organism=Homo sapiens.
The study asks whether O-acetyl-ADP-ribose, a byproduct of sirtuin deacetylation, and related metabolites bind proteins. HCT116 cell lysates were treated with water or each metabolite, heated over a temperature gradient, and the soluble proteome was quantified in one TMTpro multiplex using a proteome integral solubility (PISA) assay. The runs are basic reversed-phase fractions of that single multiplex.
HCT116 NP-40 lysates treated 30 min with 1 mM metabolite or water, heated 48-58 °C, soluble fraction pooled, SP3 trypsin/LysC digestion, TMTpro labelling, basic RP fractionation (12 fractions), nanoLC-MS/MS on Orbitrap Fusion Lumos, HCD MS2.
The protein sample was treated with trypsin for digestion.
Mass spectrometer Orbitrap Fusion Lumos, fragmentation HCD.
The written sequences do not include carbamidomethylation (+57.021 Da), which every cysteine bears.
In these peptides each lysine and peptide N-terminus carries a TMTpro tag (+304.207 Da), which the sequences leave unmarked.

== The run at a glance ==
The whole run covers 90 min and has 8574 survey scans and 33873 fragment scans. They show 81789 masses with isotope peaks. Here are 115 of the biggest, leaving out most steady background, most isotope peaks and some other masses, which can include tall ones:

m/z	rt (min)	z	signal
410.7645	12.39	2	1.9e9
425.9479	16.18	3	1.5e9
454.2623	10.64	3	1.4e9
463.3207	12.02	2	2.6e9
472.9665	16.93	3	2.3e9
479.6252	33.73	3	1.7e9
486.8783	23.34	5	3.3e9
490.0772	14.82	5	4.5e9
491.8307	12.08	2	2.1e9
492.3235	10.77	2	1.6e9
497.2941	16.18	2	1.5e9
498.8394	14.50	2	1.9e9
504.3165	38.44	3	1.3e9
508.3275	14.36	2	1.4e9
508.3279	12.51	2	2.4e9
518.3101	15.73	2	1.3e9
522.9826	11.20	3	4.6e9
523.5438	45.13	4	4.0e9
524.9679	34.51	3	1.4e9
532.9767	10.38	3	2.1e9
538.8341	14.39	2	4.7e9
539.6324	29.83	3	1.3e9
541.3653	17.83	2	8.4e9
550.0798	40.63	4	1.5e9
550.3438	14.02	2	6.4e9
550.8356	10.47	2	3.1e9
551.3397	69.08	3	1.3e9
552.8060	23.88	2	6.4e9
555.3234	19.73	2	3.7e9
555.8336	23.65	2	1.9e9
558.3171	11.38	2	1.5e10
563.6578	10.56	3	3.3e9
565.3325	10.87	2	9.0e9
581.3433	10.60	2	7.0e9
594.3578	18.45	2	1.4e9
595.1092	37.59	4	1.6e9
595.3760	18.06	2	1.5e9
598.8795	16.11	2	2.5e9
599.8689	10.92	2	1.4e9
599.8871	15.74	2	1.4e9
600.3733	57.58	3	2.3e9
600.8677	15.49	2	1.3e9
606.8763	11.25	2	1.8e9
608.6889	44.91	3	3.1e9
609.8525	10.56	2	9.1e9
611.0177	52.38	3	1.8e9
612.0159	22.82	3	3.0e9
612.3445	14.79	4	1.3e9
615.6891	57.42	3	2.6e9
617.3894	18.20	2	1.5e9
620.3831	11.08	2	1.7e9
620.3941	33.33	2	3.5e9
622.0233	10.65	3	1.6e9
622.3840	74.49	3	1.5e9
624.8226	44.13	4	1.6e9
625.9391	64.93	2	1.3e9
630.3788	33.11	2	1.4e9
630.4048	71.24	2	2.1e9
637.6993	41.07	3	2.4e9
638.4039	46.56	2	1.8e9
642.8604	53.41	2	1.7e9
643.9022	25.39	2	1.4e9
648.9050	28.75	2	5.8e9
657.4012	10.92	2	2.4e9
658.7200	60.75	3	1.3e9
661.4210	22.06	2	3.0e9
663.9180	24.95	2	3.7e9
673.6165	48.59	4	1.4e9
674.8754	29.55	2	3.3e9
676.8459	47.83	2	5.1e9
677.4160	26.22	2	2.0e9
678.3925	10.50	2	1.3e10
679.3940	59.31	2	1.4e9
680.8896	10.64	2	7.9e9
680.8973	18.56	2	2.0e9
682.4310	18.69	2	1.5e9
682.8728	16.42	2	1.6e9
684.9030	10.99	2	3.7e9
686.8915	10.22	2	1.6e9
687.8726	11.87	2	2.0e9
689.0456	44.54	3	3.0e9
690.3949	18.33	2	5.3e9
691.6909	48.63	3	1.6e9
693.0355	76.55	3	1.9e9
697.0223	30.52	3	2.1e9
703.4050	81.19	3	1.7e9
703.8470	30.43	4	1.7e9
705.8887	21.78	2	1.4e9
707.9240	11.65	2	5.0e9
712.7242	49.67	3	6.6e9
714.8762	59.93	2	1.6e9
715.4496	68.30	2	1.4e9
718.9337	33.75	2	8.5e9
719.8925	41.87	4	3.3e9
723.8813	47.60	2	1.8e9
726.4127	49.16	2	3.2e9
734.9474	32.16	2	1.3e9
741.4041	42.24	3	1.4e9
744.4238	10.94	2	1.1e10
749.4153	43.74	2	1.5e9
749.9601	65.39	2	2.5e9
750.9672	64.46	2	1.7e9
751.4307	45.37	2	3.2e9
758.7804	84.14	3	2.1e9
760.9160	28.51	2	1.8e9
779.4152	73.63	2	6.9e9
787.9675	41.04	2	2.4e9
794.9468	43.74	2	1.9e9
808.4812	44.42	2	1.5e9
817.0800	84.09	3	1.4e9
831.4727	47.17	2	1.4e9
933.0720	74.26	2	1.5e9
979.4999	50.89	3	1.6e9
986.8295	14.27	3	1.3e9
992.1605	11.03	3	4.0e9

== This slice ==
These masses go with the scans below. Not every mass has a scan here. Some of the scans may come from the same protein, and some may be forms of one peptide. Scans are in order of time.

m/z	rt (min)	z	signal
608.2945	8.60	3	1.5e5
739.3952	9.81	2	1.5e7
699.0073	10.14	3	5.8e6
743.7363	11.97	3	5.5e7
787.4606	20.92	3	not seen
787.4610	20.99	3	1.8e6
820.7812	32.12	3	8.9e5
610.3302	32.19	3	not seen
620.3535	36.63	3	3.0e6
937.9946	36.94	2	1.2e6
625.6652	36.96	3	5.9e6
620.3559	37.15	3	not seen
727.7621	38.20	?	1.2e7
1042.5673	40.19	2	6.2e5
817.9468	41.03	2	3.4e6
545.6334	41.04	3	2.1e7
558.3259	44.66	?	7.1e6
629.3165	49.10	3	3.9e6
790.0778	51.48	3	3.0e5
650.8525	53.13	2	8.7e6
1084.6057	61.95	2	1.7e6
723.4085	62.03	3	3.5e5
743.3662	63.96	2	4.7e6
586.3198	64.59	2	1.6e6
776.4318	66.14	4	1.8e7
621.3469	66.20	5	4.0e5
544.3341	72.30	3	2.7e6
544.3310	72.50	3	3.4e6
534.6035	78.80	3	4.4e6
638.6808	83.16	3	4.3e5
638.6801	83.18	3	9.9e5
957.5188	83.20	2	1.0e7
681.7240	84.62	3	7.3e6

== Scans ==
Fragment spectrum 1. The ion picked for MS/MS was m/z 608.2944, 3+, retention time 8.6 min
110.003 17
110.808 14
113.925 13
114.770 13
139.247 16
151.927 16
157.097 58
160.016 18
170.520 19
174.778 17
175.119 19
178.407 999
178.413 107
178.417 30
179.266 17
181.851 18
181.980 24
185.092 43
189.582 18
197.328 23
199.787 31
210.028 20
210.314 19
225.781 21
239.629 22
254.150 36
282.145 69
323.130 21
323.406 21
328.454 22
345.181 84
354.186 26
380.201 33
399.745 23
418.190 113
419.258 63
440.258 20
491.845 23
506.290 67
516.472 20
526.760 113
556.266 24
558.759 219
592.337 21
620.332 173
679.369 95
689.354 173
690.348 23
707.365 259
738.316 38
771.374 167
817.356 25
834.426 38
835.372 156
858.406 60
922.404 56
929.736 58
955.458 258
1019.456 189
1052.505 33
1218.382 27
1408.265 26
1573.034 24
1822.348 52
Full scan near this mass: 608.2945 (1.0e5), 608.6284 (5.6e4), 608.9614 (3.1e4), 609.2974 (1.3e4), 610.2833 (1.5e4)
Rank 1: NSNSPPSPSSM(+15.99)NQR
Probability: 99%
From: Interferon regulatory factor 2-binding protein 2 (IRF2BP2, Q7Z5L9)
Annotation: 707.37 (b4), 955.46 (y9-CH4SO), 558.76 (y10^2), 1019.46 (y9), 620.33 (b3), 689.35 (b4-H2O), 771.37 (y7-CH4SO), 835.37 (y7), 526.76 (y10-CH4SO^2), 418.19 (y7^2), 679.37 (a4), 282.15 (int(SPP)), 506.29 (b2), 419.26 (b1), 858.41 (y8-CH4SO), 922.40 (y8), 738.32 (y6), 1052.51 (y10-CH4SO), 817.36 (y7-H2O), 592.34 (a3), 175.12 (y1)

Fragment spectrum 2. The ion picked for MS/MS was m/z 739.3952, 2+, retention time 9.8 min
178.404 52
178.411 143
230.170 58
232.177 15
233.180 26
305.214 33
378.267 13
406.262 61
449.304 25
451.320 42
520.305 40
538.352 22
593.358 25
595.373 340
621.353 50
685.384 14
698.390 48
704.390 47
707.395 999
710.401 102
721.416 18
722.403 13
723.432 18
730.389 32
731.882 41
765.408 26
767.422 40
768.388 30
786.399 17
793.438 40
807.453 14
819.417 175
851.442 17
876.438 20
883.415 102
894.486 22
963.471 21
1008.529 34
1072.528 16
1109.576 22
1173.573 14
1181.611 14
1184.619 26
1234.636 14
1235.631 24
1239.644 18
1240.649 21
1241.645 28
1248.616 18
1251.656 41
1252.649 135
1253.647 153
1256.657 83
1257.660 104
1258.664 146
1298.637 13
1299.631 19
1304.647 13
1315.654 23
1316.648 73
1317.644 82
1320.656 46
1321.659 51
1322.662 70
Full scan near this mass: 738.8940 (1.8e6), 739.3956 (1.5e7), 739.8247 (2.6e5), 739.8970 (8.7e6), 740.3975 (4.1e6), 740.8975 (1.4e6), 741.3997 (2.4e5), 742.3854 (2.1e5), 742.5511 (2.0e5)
Rank 1: TNTM(+15.99)N(+0.98)GSK
Probability: 99%
From: Protein enabled homolog (ENAH, Q8N8S7)
Annotation: 707.40 (prec-CH4SO^2), 595.37 (y3), 819.42 (b5-CH4SO), 883.42 (b5), 710.40 (y4), 406.26 (b1), 621.35 (b3), 704.39 (b4-CH4SO), 451.32 (y1), 793.44 (y5-CH4SO), 520.31 (b2), 1008.53 (y7-CH4SO), 305.21 (whole tag), 730.39 (prec-H2O^2), 768.39 (b4), 593.36 (a3), 538.35 (y2), 894.49 (y6-CH4SO), 963.47 (b7-CH4SO), 876.44 (b6-CH4SO), 1072.53 (y7), 378.27 (a1)

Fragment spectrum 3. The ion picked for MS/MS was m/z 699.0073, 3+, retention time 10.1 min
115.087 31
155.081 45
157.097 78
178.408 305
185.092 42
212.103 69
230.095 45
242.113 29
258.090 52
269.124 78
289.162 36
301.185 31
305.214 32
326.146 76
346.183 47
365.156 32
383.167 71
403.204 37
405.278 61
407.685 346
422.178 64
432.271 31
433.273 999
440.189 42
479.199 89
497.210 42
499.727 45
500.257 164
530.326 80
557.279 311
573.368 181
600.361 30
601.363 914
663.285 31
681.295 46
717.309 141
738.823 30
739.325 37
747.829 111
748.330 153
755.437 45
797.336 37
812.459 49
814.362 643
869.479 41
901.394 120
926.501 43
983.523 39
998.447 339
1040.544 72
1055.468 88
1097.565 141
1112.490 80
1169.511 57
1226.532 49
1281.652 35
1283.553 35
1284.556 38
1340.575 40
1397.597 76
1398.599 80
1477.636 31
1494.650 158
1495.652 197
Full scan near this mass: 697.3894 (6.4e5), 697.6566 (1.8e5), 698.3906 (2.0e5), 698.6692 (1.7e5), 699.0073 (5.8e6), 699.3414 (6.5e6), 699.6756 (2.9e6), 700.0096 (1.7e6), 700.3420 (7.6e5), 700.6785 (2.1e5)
Rank 1: QPAPGGGGGGGPSPCGPGGGGR
Probability: 99%
From: 3'-5' RNA helicase YTHDC2 (YTHDC2, Q9H6S0)
Annotation: 433.27 (b1), 601.36 (b3), 814.36 (y9), 407.69 (y9^2), 998.45 (y11), 557.28 (y7), 1495.65 (y19 isotope), 573.37 (a3), 500.26 (y6), 1494.65 (y19), 748.33 (y19^2 isotope), 717.31 (y8), 1097.57 (b11), 901.39 (y10), 747.83 (y19^2), 1055.47 (y12), 1112.49 (y13), 530.33 (b2), 1398.60 (y18 isotope), 269.12 (int(PGGG)), 157.10 (int(PS-CO)), 1397.60 (y18), 326.15 (int(PGGGG)), 1040.54 (b10), 383.17 (int(PGGGGG)), 212.10 (int(PGG)), 405.28 (a1), 1169.51 (y14), 258.09 (int(PC)), 1226.53 (y15), 812.46 (b6), 346.18 (y4), 755.44 (b5), 155.08 (int(PG)), 499.73 (y11^2), 230.10 (int(PC-CO)), 926.50 (b8), 185.09 (int(PS)), 869.48 (b7), 1340.58 (y17), 983.52 (b9), 1284.56 (y16 isotope), 739.33 (y19-H2O^2 isotope), 797.34 (y9-NH3), 403.20 (y5), 289.16 (y3), 1283.55 (y16), 1281.65 (b13), 305.21 (whole tag), 1477.64 (y19-NH3), 738.82 (y19-H2O^2), 242.11 (int(GPS))

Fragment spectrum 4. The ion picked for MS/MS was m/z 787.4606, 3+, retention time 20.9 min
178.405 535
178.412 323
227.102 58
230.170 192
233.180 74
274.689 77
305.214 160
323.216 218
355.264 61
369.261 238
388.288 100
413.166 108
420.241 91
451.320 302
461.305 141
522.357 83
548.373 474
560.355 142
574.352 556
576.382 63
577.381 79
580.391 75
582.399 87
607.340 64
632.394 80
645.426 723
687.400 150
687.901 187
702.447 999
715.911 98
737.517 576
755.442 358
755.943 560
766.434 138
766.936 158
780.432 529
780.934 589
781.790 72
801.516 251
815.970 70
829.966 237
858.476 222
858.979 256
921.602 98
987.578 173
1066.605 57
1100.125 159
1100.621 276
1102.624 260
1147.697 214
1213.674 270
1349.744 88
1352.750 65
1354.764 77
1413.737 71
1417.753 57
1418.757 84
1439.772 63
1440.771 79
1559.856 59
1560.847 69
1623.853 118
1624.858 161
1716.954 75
Rank 1: KPSPEPEGEVGPPK
Probability: 99%
From: Interferon regulatory factor 2-binding protein 2 (IRF2BP2, Q7Z5L9)
Annotation: 702.45 (y4), 645.43 (y3), 780.93 (b9^2 isotope), 737.52 (b1), 574.35 (b5^2), 780.43 (b9^2), 548.37 (y2), 451.32 (y1), 1213.67 (y9), 858.98 (b11^2 isotope), 801.52 (y5), 369.26 (b1^2), 829.97 (b10^2), 858.48 (b11^2), 323.22 (y3^2), 1147.70 (b5), 687.90 (b7^2 isotope), 987.58 (y7), 1624.86 (y13 isotope), 305.21 (whole tag), 687.40 (b7^2), 461.31 (b3^2), 1623.85 (y13), 413.17 (int(EPEG)), 921.60 (b3), 715.91 (b8^2), 1440.77 (y11 isotope), 274.69 (y2^2), 781.79 (prec-NH3^3), 1560.85 (b9 isotope), 607.34 (y9^2), 1439.77 (y11), 1559.86 (b9), 227.10 (int(PE))

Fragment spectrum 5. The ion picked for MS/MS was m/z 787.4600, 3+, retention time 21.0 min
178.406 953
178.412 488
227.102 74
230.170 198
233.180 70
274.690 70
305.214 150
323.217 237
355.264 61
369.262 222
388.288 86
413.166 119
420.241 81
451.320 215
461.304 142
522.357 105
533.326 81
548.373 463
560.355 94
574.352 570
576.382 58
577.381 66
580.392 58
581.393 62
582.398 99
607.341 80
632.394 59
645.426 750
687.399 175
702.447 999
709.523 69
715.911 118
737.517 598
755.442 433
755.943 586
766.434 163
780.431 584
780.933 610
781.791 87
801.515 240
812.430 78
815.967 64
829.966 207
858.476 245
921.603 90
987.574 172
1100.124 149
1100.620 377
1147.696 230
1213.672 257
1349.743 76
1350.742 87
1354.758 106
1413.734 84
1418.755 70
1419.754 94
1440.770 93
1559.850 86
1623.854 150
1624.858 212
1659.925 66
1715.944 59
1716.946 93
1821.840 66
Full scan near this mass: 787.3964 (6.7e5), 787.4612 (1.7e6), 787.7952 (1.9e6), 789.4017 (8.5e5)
The same precursor as scan 4 and at about the same time. The peaks in common include scan 4's y3, y3^2, y4, y5, y7, y9, y9^2 and y13.
Rank 1: KPSPEPEGEVGPPK
Probability: 99%
From: Interferon regulatory factor 2-binding protein 2 (IRF2BP2, Q7Z5L9)
Annotation: 702.45 (y4), 645.43 (y3), 780.93 (b9^2 isotope), 737.52 (b1), 780.43 (b9^2), 574.35 (b5^2), 548.37 (y2), 1213.67 (y9), 858.48 (b11^2), 801.52 (y5), 323.22 (y3^2), 1147.70 (b5), 369.26 (b1^2), 451.32 (y1), 1624.86 (y13 isotope), 829.97 (b10^2), 687.40 (b7^2), 987.57 (y7), 305.21 (whole tag), 1623.85 (y13), 461.30 (b3^2), 413.17 (int(EPEG)), 715.91 (b8^2), 1716.95 (b11 isotope), 921.60 (b3), 781.79 (prec-NH3^3), 1559.85 (b9), 607.34 (y9^2), 812.43 (y13^2), 227.10 (int(PE)), 274.69 (y2^2), 709.52 (a1), 1715.94 (b11)

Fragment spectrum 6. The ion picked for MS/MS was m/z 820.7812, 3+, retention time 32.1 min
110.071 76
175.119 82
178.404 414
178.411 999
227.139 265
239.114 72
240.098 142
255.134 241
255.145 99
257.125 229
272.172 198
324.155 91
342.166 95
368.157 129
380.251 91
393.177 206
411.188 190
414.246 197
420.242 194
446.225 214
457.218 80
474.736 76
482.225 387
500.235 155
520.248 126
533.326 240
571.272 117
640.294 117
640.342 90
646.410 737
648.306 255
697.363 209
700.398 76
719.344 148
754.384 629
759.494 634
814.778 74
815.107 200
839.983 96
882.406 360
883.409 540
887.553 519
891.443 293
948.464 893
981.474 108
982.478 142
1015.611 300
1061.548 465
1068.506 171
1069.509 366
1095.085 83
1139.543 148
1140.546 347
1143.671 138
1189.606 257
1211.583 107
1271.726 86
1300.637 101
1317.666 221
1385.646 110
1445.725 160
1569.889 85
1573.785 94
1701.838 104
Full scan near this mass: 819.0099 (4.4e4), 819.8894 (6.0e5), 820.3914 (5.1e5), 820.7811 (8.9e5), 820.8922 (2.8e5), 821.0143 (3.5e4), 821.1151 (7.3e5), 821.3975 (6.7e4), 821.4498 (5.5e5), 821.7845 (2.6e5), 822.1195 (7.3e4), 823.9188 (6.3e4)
Rank 1: DILLQQQQQLGHGGPEAAPR
Probability: 99%
From: Interferon regulatory factor 2-binding protein 2 (IRF2BP2, Q7Z5L9)
Annotation: 948.46 (y10), 646.41 (b3), 759.49 (b4), 754.38 (y8), 887.55 (b5), 1061.55 (y11), 1015.61 (b6), 891.44 (y9), 1189.61 (y12), 533.33 (b2), 257.13 (int(QQ)), 1317.67 (y13), 446.23 (y9^2), 697.36 (y7), 815.11 (prec-NH3^3), 272.17 (y2), 414.25 (y4), 420.24 (b1), 1445.73 (y14), 1143.67 (b7), 1701.84 (y16), 1300.64 (y13-NH3), 255.15 (y2-NH3), 1573.79 (y15), 640.34 (y6), 1271.73 (b8), 1569.89 (b11), 1095.09 (b18^2), 175.12 (y1), 110.07 (immonium H), 474.74 (y10^2), 814.78 (prec-H2O^3)

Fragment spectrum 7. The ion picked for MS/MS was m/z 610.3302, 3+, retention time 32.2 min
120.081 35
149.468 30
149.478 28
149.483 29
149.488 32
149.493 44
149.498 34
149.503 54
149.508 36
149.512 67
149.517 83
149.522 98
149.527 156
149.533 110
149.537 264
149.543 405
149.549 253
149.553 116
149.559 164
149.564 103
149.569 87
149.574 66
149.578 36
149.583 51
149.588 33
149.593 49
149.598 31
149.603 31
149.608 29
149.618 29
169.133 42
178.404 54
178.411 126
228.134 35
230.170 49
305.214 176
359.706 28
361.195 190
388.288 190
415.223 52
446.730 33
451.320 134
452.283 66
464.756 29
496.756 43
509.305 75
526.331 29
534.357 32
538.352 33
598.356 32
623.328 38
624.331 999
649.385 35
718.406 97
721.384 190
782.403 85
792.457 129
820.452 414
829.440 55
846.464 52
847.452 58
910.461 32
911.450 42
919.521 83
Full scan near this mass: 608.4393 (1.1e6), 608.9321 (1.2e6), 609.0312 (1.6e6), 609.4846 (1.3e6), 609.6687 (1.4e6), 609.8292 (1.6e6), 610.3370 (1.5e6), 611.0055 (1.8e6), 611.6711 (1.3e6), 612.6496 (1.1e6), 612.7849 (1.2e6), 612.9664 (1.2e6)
Rank 1: FGDPVVQSD(-18.01)M(+15.99)K
Probability: 55%
Next best: FGDPVVQS(-18.01)DM(+15.99)K, 35%
From: Heat shock 70 kDa protein 1A (HSPA1A, P0DMV8)
Annotation for the leading candidate: 624.33 (b3), 820.45 (b5), 721.38 (b4), 305.21 (whole tag), 451.32 (y1), 792.46 (a5), 718.41 (y4-CH4SO), 782.40 (y4), 919.52 (b6), 509.31 (b2), 452.28 (b1), 846.46 (y5-CH4SO), 496.76 (y6-NH3^2), 120.08 (immonium F), 446.73 (y5-H2O^2), 598.36 (y2), 534.36 (y2-CH4SO), 910.46 (y5)

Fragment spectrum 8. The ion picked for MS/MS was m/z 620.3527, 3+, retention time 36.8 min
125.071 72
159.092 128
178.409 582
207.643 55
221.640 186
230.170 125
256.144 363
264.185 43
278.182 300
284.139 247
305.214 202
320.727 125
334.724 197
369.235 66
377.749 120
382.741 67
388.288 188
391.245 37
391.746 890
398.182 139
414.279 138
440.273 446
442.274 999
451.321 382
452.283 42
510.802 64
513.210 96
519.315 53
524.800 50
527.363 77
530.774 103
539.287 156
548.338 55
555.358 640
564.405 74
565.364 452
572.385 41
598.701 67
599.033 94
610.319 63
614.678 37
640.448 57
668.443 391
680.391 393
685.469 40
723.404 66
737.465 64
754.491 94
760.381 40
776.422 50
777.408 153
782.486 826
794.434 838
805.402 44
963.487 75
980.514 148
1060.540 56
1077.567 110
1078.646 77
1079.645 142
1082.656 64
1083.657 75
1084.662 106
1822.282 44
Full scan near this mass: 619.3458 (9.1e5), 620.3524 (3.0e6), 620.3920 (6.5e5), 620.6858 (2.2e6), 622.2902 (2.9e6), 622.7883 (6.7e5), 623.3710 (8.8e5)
Rank 1: HLLNPWNDNK
Probability: 99%
From: 3'-5' RNA helicase YTHDC2 (YTHDC2, Q9H6S0)
Annotation: 442.27 (b1), 391.75 (b4^2), 794.43 (y4), 782.49 (b4), 555.36 (b2), 565.36 (y2), 440.27 (b5^2), 680.39 (y3), 668.44 (b3), 451.32 (y1), 256.14 (int(PW-CO)), 278.18 (b2^2), 284.14 (int(PW)), 305.21 (whole tag), 334.72 (b3^2), 221.64 (b1^2), 539.29 (y6^2), 777.41 (y4-NH3), 980.51 (y5), 398.18 (int(NPW)), 414.28 (a1), 159.09 (immonium W), 1077.57 (y6), 530.77 (y6-NH3^2), 513.21 (int(PWND)), 754.49 (a4), 527.36 (a2), 963.49 (y5-NH3), 382.74 (b4-H2O^2), 640.45 (a3), 1060.54 (y6-NH3), 548.34 (y2-NH3), 776.42 (y4-H2O), 524.80 (b6-NH3^2), 614.68 (prec-NH3^3)

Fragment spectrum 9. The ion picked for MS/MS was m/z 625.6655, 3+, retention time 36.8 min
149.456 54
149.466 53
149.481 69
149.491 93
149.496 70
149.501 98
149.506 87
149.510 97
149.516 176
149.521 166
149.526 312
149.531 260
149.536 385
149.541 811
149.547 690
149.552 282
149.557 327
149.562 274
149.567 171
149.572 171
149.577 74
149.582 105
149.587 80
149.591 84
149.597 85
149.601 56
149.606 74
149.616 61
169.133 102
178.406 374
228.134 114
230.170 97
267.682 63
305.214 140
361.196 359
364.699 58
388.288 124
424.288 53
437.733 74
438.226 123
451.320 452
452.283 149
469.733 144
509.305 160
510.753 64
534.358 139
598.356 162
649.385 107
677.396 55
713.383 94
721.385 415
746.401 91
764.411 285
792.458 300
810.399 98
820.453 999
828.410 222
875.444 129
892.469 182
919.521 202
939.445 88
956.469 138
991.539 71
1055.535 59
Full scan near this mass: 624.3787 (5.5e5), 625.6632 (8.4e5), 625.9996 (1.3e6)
Rank 1: FGDPVVQS(+27.99)DM(+15.99)K
Probability: 90%
From: Heat shock 70 kDa protein 1A (HSPA1A, P0DMV8)
Annotation: 820.45 (b5), 451.32 (y1), 721.39 (b4), 792.46 (a5), 764.41 (y4-CH4SO), 828.41 (y4), 919.52 (b6), 892.47 (y5-CH4SO), 598.36 (y2), 509.31 (b2), 452.28 (b1), 469.73 (y5-H2O^2), 305.21 (whole tag), 534.36 (y2-CH4SO), 956.47 (y5), 649.39 (y3-CH4SO), 810.40 (y4-H2O), 713.38 (y3), 939.45 (y5-NH3), 991.54 (y6-CH4SO), 1055.54 (y6), 424.29 (a1)

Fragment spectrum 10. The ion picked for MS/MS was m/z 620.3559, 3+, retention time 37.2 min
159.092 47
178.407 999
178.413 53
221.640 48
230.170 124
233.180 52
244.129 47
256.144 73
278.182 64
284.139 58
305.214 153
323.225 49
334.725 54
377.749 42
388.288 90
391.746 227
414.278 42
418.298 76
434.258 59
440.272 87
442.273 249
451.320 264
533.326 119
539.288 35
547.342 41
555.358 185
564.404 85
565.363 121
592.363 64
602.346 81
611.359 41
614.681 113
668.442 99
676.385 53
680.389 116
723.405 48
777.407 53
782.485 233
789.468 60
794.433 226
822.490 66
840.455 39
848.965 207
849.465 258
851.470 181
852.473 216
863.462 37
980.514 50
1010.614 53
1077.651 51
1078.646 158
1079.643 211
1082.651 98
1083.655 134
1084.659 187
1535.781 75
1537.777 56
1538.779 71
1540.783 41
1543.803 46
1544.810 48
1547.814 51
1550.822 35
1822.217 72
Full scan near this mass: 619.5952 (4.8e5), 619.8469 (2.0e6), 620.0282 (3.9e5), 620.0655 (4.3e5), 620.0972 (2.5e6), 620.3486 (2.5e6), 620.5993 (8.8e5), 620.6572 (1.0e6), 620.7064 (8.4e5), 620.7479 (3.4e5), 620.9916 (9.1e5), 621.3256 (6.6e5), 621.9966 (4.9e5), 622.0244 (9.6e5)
Same precursor as scan 8 and at about the same time. Recurring here: scan 8's b4^2, b5^2, y1, y2, y3, y4, y5 and y6^2.
Rank 1: HLLNPWNDNK
Probability: 90%
From: 3'-5' RNA helicase YTHDC2 (YTHDC2, Q9H6S0)
Annotation: 451.32 (y1), 442.27 (b1), 782.49 (b4), 391.75 (b4^2), 794.43 (y4), 555.36 (b2), 305.21 (whole tag), 565.36 (y2), 680.39 (y3), 614.68 (prec-NH3^3), 668.44 (b3), 440.27 (b5^2), 278.18 (b2^2), 334.73 (b3^2), 777.41 (y4-NH3), 980.51 (y5), 221.64 (b1^2), 159.09 (immonium W), 414.28 (a1), 539.29 (y6^2)

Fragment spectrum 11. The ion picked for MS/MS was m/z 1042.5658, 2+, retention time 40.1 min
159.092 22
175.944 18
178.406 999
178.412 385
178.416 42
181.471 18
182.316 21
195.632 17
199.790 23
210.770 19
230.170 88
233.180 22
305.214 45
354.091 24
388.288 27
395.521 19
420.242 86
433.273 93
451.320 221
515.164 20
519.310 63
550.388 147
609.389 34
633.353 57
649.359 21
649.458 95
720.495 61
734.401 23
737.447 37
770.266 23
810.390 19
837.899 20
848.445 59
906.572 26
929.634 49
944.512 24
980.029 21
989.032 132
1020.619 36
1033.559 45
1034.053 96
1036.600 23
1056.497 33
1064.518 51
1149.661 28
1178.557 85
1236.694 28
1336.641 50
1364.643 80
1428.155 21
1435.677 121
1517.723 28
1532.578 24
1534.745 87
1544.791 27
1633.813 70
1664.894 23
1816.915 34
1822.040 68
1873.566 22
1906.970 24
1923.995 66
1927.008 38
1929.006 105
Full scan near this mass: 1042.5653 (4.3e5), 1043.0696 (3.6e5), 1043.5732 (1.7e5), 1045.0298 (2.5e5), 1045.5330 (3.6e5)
Rank 1: DVNTNSENWAVVK
Probability: 99%
From: 3'-5' RNA helicase YTHDC2 (YTHDC2, Q9H6S0)
Annotation: 451.32 (y1), 550.39 (y2), 1435.68 (b10), 1034.05 (prec-NH3^2), 649.46 (y3), 1534.75 (b11), 420.24 (b1), 1178.56 (b8), 1364.64 (b9), 1633.81 (b12), 519.31 (b2), 720.50 (y4), 848.45 (b5), 633.35 (b3), 1064.52 (b7), 1336.64 (a9), 305.21 (whole tag), 1033.56 (prec-H2O^2), 1020.62 (y6), 1236.69 (y8), 1517.72 (b11-NH3), 1149.66 (y7), 906.57 (y5), 1664.89 (y12), 734.40 (b4), 159.09 (immonium W)

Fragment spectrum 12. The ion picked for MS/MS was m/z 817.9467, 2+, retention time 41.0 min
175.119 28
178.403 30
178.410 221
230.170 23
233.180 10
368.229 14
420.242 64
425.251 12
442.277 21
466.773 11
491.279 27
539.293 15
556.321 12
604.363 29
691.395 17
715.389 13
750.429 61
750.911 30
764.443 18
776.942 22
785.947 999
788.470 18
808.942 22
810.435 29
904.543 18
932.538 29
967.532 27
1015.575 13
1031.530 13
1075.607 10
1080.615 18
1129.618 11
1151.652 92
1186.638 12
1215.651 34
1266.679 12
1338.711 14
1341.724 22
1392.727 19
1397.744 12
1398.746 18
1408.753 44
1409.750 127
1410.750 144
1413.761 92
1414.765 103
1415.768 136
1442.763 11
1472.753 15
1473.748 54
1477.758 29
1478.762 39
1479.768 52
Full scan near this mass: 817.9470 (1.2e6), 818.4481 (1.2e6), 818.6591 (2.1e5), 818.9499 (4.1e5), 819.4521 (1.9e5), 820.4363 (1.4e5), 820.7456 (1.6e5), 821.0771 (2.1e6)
Rank 1: DALSQLM(+15.99)NGPIR
Probability: 90%
From: Retinoid-inducible serine carboxypeptidase (SCPEP1, Q9HB40)
Annotation: 785.95 (prec-CH4SO^2), 1151.65 (y11-CH4SO), 420.24 (b1), 1215.65 (y11), 604.36 (b3), 932.54 (b6), 175.12 (y1), 967.53 (y9-CH4SO), 491.28 (b2), 808.94 (prec-H2O^2), 442.28 (y4), 1080.62 (y10-CH4SO), 904.54 (a6), 691.40 (b4), 539.29 (y5-NH3), 368.23 (y3-NH3), 1015.58 (b7-CH4SO), 1031.53 (y9), 425.25 (y4-NH3), 1186.64 (b9-CH4SO), 556.32 (y5), 1442.76 (b11-H2O), 1129.62 (b8-CH4SO)

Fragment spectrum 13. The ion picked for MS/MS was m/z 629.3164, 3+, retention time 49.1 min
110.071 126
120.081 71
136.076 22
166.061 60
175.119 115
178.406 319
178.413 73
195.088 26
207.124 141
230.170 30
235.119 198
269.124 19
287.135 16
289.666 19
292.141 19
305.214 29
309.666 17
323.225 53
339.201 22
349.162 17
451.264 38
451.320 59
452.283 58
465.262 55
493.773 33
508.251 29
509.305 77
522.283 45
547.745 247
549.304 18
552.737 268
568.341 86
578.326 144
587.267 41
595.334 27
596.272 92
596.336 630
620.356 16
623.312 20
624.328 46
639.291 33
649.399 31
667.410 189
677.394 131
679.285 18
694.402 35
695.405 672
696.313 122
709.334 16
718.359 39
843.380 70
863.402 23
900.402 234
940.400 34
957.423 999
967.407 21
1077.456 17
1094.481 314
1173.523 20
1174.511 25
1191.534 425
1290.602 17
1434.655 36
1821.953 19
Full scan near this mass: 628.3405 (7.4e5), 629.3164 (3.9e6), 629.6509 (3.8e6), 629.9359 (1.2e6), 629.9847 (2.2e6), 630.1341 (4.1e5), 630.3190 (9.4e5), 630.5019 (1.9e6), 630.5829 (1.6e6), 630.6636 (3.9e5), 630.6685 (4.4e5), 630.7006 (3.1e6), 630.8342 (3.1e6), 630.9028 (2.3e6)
Rank 1: FGSVPHGGFGMGFER
Probability: 99%
From: Asparaginyl-tRNA synthetase (NARS2, Q96I59)
Annotation: 957.42 (y9), 695.41 (b4), 596.34 (b3), 1191.53 (y11), 1094.48 (y10), 547.75 (y10^2), 900.40 (y8), 235.12 (int(PH)), 667.41 (a4), 578.33 (b3-H2O), 207.12 (int(PH-CO)), 677.39 (b4-H2O), 110.07 (immonium H), 696.31 (y6), 175.12 (y1), 596.27 (y11^2), 568.34 (a3), 509.31 (b2), 120.08 (immonium F), 843.38 (y7), 452.28 (b1), 465.26 (b6^2), 624.33 (b10^2), 522.28 (b8^2), 587.27 (y11-H2O^2), 718.36 (b12^2), 1434.66 (y14), 940.40 (y9-NH3), 493.77 (b7^2), 639.29 (y5), 305.21 (whole tag), 508.25 (y4), 195.09 (int(HG)), 1174.51 (y11-NH3), 623.31 (prec-H2O^3), 1173.52 (y11-H2O), 292.14 (int(PHG)), 679.29 (y6-NH3), 1077.46 (y10-NH3), 349.16 (int(PHGG)), 1290.60 (y12), 287.14 (y2-NH3)

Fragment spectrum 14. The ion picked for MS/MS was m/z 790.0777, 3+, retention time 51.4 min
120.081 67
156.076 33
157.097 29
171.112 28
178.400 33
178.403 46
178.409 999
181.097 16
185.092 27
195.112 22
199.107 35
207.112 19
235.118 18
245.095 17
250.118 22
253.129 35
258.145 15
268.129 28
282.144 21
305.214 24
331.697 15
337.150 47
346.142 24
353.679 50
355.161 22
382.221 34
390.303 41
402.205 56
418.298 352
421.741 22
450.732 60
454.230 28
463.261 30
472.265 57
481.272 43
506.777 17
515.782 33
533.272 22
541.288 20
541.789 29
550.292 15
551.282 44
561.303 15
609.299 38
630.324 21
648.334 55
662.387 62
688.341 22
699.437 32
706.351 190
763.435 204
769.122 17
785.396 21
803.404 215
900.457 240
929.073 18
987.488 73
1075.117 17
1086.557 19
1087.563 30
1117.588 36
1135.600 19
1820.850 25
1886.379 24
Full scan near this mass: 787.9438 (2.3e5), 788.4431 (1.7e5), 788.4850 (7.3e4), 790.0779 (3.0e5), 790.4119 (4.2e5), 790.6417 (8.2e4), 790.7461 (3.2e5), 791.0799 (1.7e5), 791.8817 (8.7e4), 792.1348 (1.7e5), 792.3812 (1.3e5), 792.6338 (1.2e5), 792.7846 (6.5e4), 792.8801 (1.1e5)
Rank 1: IPM(+15.99)TPTSSFVSPPPPTASPH
Probability: 95%
From: Interferon regulatory factor 2-binding protein 2 (IRF2BP2, Q7Z5L9)
Annotation: 418.30 (b1), 900.46 (y9), 803.40 (y8), 763.44 (b4), 706.35 (y7), 987.49 (y10), 120.08 (immonium F), 662.39 (b3), 450.73 (y9^2), 402.21 (y8^2), 353.68 (y7^2), 551.28 (int(PPPTAS)), 390.30 (a1), 609.30 (y6), 1117.59 (b8-H2O), 253.13 (y2), 199.11 (int(TP)), 156.08 (y1), 699.44 (b4-CH4SO), 157.10 (int(SP-CO)), 171.11 (int(TP-CO)), 454.23 (int(PPTAS)), 185.09 (int(SP)), 305.21 (whole tag), 346.14 (int(PM(+15.99)T)), 195.11 (int(PP)), 688.34 (y7-H2O), 785.40 (y8-H2O), 282.14 (int(SPP)), 1135.60 (b8), 1086.56 (y11), 235.12 (y2-H2O), 245.10 (int(PM(+15.99))), 181.10 (int(TP-H2O)), 561.30 (int(PPPPTA))

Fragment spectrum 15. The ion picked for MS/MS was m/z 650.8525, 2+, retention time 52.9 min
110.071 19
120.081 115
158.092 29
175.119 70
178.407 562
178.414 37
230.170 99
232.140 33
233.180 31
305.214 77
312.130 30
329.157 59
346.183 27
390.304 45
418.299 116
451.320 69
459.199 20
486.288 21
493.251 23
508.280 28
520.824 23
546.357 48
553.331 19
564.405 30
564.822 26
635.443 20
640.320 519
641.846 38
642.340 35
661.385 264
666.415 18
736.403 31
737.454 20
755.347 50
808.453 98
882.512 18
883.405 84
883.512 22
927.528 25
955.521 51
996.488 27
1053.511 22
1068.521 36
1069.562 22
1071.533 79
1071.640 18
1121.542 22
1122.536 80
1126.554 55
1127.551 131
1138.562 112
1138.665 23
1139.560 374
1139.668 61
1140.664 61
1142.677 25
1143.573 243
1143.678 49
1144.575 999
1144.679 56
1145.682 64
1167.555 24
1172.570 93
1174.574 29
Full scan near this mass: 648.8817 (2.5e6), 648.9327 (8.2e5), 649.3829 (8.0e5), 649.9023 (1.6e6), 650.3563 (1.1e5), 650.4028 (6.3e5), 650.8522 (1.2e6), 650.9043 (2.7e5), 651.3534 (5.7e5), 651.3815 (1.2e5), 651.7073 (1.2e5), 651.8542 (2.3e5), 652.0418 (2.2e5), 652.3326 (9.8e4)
Rank 1: LQDFFNGR
Probability: 99%
From: Heat shock 70 kDa protein 1A (HSPA1A, P0DMV8)
Annotation: 640.32 (y5), 661.39 (b3), 418.30 (b1), 120.08 (immonium F), 808.45 (b4), 883.41 (y7), 305.21 (whole tag), 175.12 (y1), 329.16 (y3-NH3), 955.52 (b5), 755.35 (y6), 546.36 (b2), 390.30 (a1), 641.85 (prec-H2O^2), 642.34 (prec-NH3^2), 232.14 (y2), 158.09 (y1-NH3), 346.18 (y3), 927.53 (a5), 493.25 (y4), 1069.56 (b6)

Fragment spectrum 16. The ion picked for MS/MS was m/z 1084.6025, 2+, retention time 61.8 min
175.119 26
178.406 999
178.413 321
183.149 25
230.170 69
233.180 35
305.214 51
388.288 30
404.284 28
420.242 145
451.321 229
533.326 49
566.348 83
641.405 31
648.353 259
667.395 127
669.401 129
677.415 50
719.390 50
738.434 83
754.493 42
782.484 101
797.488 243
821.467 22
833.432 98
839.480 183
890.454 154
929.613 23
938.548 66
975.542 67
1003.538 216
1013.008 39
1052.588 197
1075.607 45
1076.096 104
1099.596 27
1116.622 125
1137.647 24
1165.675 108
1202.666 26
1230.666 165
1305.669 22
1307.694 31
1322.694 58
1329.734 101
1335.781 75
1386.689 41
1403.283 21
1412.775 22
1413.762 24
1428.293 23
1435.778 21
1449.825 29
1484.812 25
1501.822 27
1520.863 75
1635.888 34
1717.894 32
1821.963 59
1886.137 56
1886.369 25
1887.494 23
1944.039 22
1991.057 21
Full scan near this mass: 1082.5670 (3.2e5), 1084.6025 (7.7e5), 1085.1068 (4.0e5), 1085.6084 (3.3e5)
Rank 1: DIDANGILNVTATDK
Probability: 99%
From: Heat shock 70 kDa protein 1A (HSPA1A, P0DMV8) (or a close relative)
Annotation: 648.35 (b3), 451.32 (y1), 1003.54 (b7), 1052.59 (y7), 839.48 (y5), 1230.67 (b9), 890.45 (b6), 420.24 (b1), 667.40 (y3), 1116.62 (b8), 1165.68 (y8), 1076.10 (prec-NH3^2), 1329.73 (b10), 833.43 (b5), 566.35 (y2), 738.43 (y4), 1520.86 (y12), 1335.78 (y10), 975.54 (a7), 938.55 (y6), 305.21 (whole tag), 719.39 (b4), 533.33 (b2), 1075.61 (prec-H2O^2), 1635.89 (y13), 1717.89 (b14), 1449.83 (y11), 1099.60 (b8-NH3), 1501.82 (b12), 1202.67 (a9), 1413.76 (b11-NH3), 1412.78 (b11-H2O), 821.47 (y5-H2O)

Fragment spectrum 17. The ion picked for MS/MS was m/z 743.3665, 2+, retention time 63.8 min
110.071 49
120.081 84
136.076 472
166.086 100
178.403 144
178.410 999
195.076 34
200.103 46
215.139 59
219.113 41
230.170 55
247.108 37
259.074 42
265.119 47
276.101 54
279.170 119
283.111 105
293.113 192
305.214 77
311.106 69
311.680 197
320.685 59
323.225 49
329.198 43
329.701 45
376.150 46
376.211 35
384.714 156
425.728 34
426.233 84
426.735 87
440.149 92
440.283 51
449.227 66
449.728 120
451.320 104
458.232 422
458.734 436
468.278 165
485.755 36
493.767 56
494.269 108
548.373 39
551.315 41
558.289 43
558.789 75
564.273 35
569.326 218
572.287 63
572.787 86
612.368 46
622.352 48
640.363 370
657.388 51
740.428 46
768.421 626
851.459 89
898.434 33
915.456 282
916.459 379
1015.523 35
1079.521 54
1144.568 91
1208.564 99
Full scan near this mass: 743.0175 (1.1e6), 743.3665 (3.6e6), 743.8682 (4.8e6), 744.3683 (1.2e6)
Rank 1: YTAQM(+15.99)YELF
Probability: 99%
From: Serine/threonine-protein phosphatase 5 (PPP5C, P53041)
Annotation: 768.42 (b4), 136.08 (immonium Y), 640.36 (b3), 915.46 (b5), 569.33 (b2), 468.28 (b1), 279.17 (y2), 166.09 (y1), 440.15 (int(M(+15.99)YE)), 851.46 (b5-CH4SO), 120.08 (immonium F), 305.21 (whole tag), 440.28 (a1), 622.35 (b3-H2O), 740.43 (a4), 612.37 (a3), 551.32 (b2-H2O), 898.43 (b5-NH3)

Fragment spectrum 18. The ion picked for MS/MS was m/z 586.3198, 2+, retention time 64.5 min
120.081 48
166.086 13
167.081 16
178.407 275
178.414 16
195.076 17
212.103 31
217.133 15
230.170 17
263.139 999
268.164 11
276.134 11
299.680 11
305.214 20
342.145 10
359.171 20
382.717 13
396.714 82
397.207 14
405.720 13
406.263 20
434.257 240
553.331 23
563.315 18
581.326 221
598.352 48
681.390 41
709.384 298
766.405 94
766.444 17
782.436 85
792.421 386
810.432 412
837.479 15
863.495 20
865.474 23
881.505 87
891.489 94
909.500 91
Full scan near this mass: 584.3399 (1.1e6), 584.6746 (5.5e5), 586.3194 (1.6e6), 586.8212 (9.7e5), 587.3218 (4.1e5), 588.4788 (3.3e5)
Rank 1: EFQTVPF
Probability: 99%
From: Retinoid-inducible serine carboxypeptidase (SCPEP1, Q9HB40)
Annotation: 263.14 (y2), 810.43 (b4), 792.42 (b4-H2O), 709.38 (b3), 434.26 (b1), 581.33 (b2), 891.49 (b5-H2O), 909.50 (b5), 881.51 (a5), 782.44 (a4), 120.08 (immonium F), 681.39 (a3), 553.33 (a2), 305.21 (whole tag), 406.26 (a1), 563.32 (b2-H2O), 166.09 (y1), 276.13 (int(FQ))

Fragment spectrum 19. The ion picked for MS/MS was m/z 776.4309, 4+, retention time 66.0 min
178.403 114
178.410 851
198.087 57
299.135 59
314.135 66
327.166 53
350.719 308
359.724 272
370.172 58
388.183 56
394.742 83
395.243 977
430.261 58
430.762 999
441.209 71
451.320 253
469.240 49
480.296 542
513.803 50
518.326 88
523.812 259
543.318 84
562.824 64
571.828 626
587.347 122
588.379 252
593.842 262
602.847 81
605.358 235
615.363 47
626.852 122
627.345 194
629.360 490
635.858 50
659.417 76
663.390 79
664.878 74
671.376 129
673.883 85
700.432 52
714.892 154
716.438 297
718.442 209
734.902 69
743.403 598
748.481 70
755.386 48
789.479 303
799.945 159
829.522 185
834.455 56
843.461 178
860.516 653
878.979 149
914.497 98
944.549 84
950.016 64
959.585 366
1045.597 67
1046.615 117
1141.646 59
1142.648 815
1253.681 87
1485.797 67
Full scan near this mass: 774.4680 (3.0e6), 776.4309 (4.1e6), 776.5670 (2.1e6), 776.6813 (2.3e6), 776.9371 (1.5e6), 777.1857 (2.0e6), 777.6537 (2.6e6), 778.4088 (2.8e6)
Rank 1: AAASLAAVSGTAAASLGSAQPTDLGAHK
Probability: 99%
From: Interferon regulatory factor 2-binding protein 2 (IRF2BP2, Q7Z5L9)
Annotation: 1142.65 (y8), 860.52 (b7), 571.83 (y8^2), 743.40 (y12^2), 959.59 (b8), 789.48 (b6), 716.44 (y4), 451.32 (y1), 588.38 (y2), 605.36 (b4), 718.44 (b5), 627.35 (y9-NH3^2), 829.52 (y5), 843.46 (y14^2), 799.95 (y13^2), 714.89 (y11^2), 878.98 (y15^2), 671.38 (y10^2), 626.85 (y9-H2O^2), 587.35 (b4-H2O), 1046.62 (b9), 914.50 (y16^2), 518.33 (b3), 1253.68 (y9-NH3), 944.55 (y6), 659.42 (y3), 1045.60 (y7), 1485.80 (y12), 314.14 (int(PTD)), 950.02 (y17^2), 562.82 (y8-H2O^2), 834.46 (y14-H2O^2), 327.17 (int(QPT)), 700.43 (b5-H2O), 635.86 (y9^2)

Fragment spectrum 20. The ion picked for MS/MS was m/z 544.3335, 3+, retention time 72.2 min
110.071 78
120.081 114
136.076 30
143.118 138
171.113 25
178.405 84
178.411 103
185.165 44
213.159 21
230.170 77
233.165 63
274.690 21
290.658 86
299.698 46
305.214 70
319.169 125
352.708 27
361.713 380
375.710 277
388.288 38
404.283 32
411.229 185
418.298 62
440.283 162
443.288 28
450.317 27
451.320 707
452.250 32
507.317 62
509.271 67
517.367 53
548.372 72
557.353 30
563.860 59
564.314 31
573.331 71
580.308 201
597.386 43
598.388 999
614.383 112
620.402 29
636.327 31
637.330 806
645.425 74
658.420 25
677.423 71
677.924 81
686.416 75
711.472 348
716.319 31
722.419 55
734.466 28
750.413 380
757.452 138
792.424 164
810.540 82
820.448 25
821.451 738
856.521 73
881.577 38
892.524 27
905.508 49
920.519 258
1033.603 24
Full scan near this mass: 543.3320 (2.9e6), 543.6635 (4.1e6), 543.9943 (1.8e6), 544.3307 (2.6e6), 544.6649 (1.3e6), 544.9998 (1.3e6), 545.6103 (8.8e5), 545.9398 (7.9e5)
Rank 1: M(+15.99)GAGIAVLFK
Probability: 99%
From: ADP-ribose glycohydrolase OARD1 (OARD1, Q9Y530)
Annotation: 598.39 (y2), 637.33 (b4), 821.45 (b6), 451.32 (y1), 750.41 (b5), 711.47 (y3), 920.52 (b7), 580.31 (b3), 757.45 (b6-CH4SO), 143.12 (int(GI-CO)), 120.08 (immonium F), 810.54 (y4), 686.42 (b5-CH4SO), 856.52 (b7-CH4SO), 573.33 (b4-CH4SO), 305.21 (whole tag), 509.27 (b2), 722.42 (a5), 299.70 (y2^2), 185.17 (int(VL-CO)), 881.58 (y5), 452.25 (b1), 892.52 (a7), 171.11 (int(GI)), 1033.60 (b8), 213.16 (int(VL))

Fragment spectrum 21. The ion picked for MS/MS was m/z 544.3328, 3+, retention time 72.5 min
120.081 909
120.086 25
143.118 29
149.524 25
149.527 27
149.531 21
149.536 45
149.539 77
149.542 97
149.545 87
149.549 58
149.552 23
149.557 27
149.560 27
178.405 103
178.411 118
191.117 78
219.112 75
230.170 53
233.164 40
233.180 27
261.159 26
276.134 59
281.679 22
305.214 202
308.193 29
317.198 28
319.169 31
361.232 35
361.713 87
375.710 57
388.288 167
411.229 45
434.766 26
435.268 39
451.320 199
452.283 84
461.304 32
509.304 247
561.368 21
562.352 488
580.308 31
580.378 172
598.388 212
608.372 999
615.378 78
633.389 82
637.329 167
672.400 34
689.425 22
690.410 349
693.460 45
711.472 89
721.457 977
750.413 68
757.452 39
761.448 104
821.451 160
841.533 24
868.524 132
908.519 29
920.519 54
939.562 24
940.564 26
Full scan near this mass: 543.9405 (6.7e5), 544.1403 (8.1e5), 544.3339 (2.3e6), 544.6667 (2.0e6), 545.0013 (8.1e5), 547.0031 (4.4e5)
Same precursor as scan 20 and at about the same time. Recurring here: that scan's b3, b4, b5, b6, b7, y1, y2 and y3.
Rank 1: M(+15.99)GAGIAVLFK
Probability: 99%
From: ADP-ribose glycohydrolase OARD1 (OARD1, Q9Y530)
Annotation: 120.08 (immonium F), 598.39 (y2), 305.21 (whole tag), 451.32 (y1), 580.38 (y2-H2O), 637.33 (b4), 821.45 (b6), 711.47 (y3), 750.41 (b5), 920.52 (b7), 693.46 (y3-H2O), 757.45 (b6-CH4SO), 580.31 (b3)

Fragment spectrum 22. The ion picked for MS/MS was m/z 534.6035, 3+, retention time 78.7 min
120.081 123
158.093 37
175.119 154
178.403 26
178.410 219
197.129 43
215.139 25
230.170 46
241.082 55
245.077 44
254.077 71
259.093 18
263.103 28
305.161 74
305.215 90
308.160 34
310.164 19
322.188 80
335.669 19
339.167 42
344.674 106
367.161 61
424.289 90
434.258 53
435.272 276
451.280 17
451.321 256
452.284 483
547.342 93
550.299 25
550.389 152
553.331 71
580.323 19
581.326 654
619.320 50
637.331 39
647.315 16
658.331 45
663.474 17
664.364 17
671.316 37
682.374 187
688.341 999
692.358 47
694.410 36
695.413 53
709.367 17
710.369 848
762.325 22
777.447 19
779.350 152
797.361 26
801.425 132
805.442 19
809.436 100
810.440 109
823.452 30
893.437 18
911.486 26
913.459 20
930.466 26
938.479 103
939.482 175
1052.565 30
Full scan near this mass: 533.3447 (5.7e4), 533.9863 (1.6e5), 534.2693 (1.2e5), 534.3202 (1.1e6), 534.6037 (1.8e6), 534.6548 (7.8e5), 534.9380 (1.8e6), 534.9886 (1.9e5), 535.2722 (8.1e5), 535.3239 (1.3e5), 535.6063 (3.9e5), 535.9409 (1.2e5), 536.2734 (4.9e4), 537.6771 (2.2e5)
Rank 1: FEELCS(-18.01)DLFR
Probability: 80%
Next best: FEELCSD(-18.01)LFR, 5%
From: Heat shock 70 kDa protein 1A (HSPA1A, P0DMV8) (or a close relative)
Annotation for the leading candidate: 710.37 (b3), 581.33 (b2), 452.28 (b1), 435.27 (y3), 682.37 (a3), 175.12 (y1), 779.35 (y6), 120.08 (immonium F), 424.29 (a1), 305.22 (whole tag), 322.19 (y2), 305.16 (y2-NH3), 553.33 (a2), 241.08 (int(EE-H2O)), 619.32 (y5), 692.36 (b3-H2O), 158.09 (y1-NH3), 823.45 (b4), 550.30 (y4), 762.33 (y6-NH3), 805.44 (b4-H2O), 310.16 (y5^2), 259.09 (int(EE))

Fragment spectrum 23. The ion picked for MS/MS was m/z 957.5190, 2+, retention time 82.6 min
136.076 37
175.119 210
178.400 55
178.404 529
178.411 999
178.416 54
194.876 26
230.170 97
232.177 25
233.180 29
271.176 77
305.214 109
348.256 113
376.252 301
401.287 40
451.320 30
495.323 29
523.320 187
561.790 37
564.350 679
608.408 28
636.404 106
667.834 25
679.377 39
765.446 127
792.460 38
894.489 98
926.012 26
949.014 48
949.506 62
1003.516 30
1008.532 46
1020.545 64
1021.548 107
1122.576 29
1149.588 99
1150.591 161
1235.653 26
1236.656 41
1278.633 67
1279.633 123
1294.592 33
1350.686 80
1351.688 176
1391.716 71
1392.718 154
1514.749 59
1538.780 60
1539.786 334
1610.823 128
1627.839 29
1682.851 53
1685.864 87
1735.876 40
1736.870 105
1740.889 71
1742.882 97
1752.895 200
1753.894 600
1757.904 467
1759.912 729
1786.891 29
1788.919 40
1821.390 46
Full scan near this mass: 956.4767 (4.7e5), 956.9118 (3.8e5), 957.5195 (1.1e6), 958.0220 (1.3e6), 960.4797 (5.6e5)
Rank 1: AFLEENNLDYIIR
Probability: 99%
From: Serine/threonine-protein phosphatase 5 (PPP5C, P53041)
Annotation: 564.35 (y4), 376.25 (b1), 175.12 (y1), 523.32 (b2), 765.45 (b4), 348.26 (a1), 305.21 (whole tag), 636.40 (b3), 1149.59 (y9), 894.49 (b5), 1350.69 (b9), 271.18 (y2-NH3), 1391.72 (y11), 1278.63 (y10), 1020.55 (y8), 1538.78 (y12), 1008.53 (b6), 401.29 (y3), 679.38 (y5), 792.46 (y6), 136.08 (immonium Y), 1003.52 (y8-NH3), 1122.58 (b7), 495.32 (a2), 608.41 (a3), 1235.65 (b8)

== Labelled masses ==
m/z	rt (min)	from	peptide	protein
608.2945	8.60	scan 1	NSNSPPSPSSM(+15.99)NQR	IRF2BP2
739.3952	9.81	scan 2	TNTM(+15.99)N(+0.98)GSK	ENAH
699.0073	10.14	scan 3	QPAPGGGGGGGPSPCGPGGGGR	YTHDC2
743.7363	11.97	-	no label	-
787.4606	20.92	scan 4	KPSPEPEGEVGPPK	IRF2BP2
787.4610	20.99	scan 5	KPSPEPEGEVGPPK	IRF2BP2
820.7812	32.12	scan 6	DILLQQQQQLGHGGPEAAPR	IRF2BP2
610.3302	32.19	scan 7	FGDPVVQSD(-18.01)M(+15.99)K (site uncertain)	HSPA1A
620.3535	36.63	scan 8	HLLNPWNDNK	YTHDC2
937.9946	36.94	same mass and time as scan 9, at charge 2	FGDPVVQS(+27.99)DM(+15.99)K	HSPA1A
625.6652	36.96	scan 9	FGDPVVQS(+27.99)DM(+15.99)K	HSPA1A
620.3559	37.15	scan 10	HLLNPWNDNK	YTHDC2
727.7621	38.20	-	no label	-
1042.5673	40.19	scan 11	DVNTNSENWAVVK	YTHDC2
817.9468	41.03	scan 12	DALSQLM(+15.99)NGPIR	SCPEP1
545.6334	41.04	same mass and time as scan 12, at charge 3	DALSQLM(+15.99)NGPIR	SCPEP1
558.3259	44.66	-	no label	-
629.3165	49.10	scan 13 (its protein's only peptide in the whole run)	FGSVPHGGFGMGFER	NARS2 (rests on one peptide)
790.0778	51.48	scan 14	IPM(+15.99)TPTSSFVSPPPPTASPH	IRF2BP2
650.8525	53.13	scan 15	LQDFFNGR	HSPA1A
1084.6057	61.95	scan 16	DIDANGILNVTATDK	HSPA1A (or a close relative)
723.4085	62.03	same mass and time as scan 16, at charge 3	DIDANGILNVTATDK	HSPA1A (or a close relative)
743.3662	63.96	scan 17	YTAQM(+15.99)YELF	PPP5C
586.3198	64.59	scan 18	EFQTVPF	SCPEP1
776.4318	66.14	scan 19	AAASLAAVSGTAAASLGSAQPTDLGAHK	IRF2BP2
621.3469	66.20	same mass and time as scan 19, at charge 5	AAASLAAVSGTAAASLGSAQPTDLGAHK	IRF2BP2
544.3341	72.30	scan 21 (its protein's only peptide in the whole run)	M(+15.99)GAGIAVLFK	OARD1 (rests on one peptide)
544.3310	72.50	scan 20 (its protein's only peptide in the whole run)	M(+15.99)GAGIAVLFK	OARD1 (rests on one peptide)
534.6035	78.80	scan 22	FEELCS(-18.01)DLFR (site uncertain)	HSPA1A (or a close relative)
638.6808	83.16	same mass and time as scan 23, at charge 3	AFLEENNLDYIIR	PPP5C
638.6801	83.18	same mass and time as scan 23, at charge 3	AFLEENNLDYIIR	PPP5C
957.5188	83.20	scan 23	AFLEENNLDYIIR	PPP5C
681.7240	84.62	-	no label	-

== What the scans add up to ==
- Scans 1, 4, 5, 6, 14 and 19: 5 peptides of Interferon regulatory factor 2-binding protein 2 (IRF2BP2, Q7Z5L9). These scans cover residues 90-109, 209-236, 358-371, 389-408 and 454-467 of its 587 residues.
- Scans 3, 8, 10 and 11: 3 peptides of 3'-5' RNA helicase YTHDC2 (YTHDC2, Q9H6S0). These scans cover residues 11-32, 960-972 and 1386-1395 of its 1430 residues.
- Scans 7, 9, 15, 16 and 22: 4 peptides of Heat shock 70 kDa protein 1A (HSPA1A, P0DMV8). These scans cover residues 78-88, 302-311, 350-357 and 479-493 of its 641 residues. 2 of the peptides could also come from a close relative.
- Scans 12 and 18: 2 peptides of Retinoid-inducible serine carboxypeptidase (SCPEP1, Q9HB40). These scans cover residues 155-161 and 307-318 of its 452 residues.
- Scans 17 and 23: 2 peptides of Serine/threonine-protein phosphatase 5 (PPP5C, P53041). These scans cover residues 323-331 and 413-425 of its 499 residues.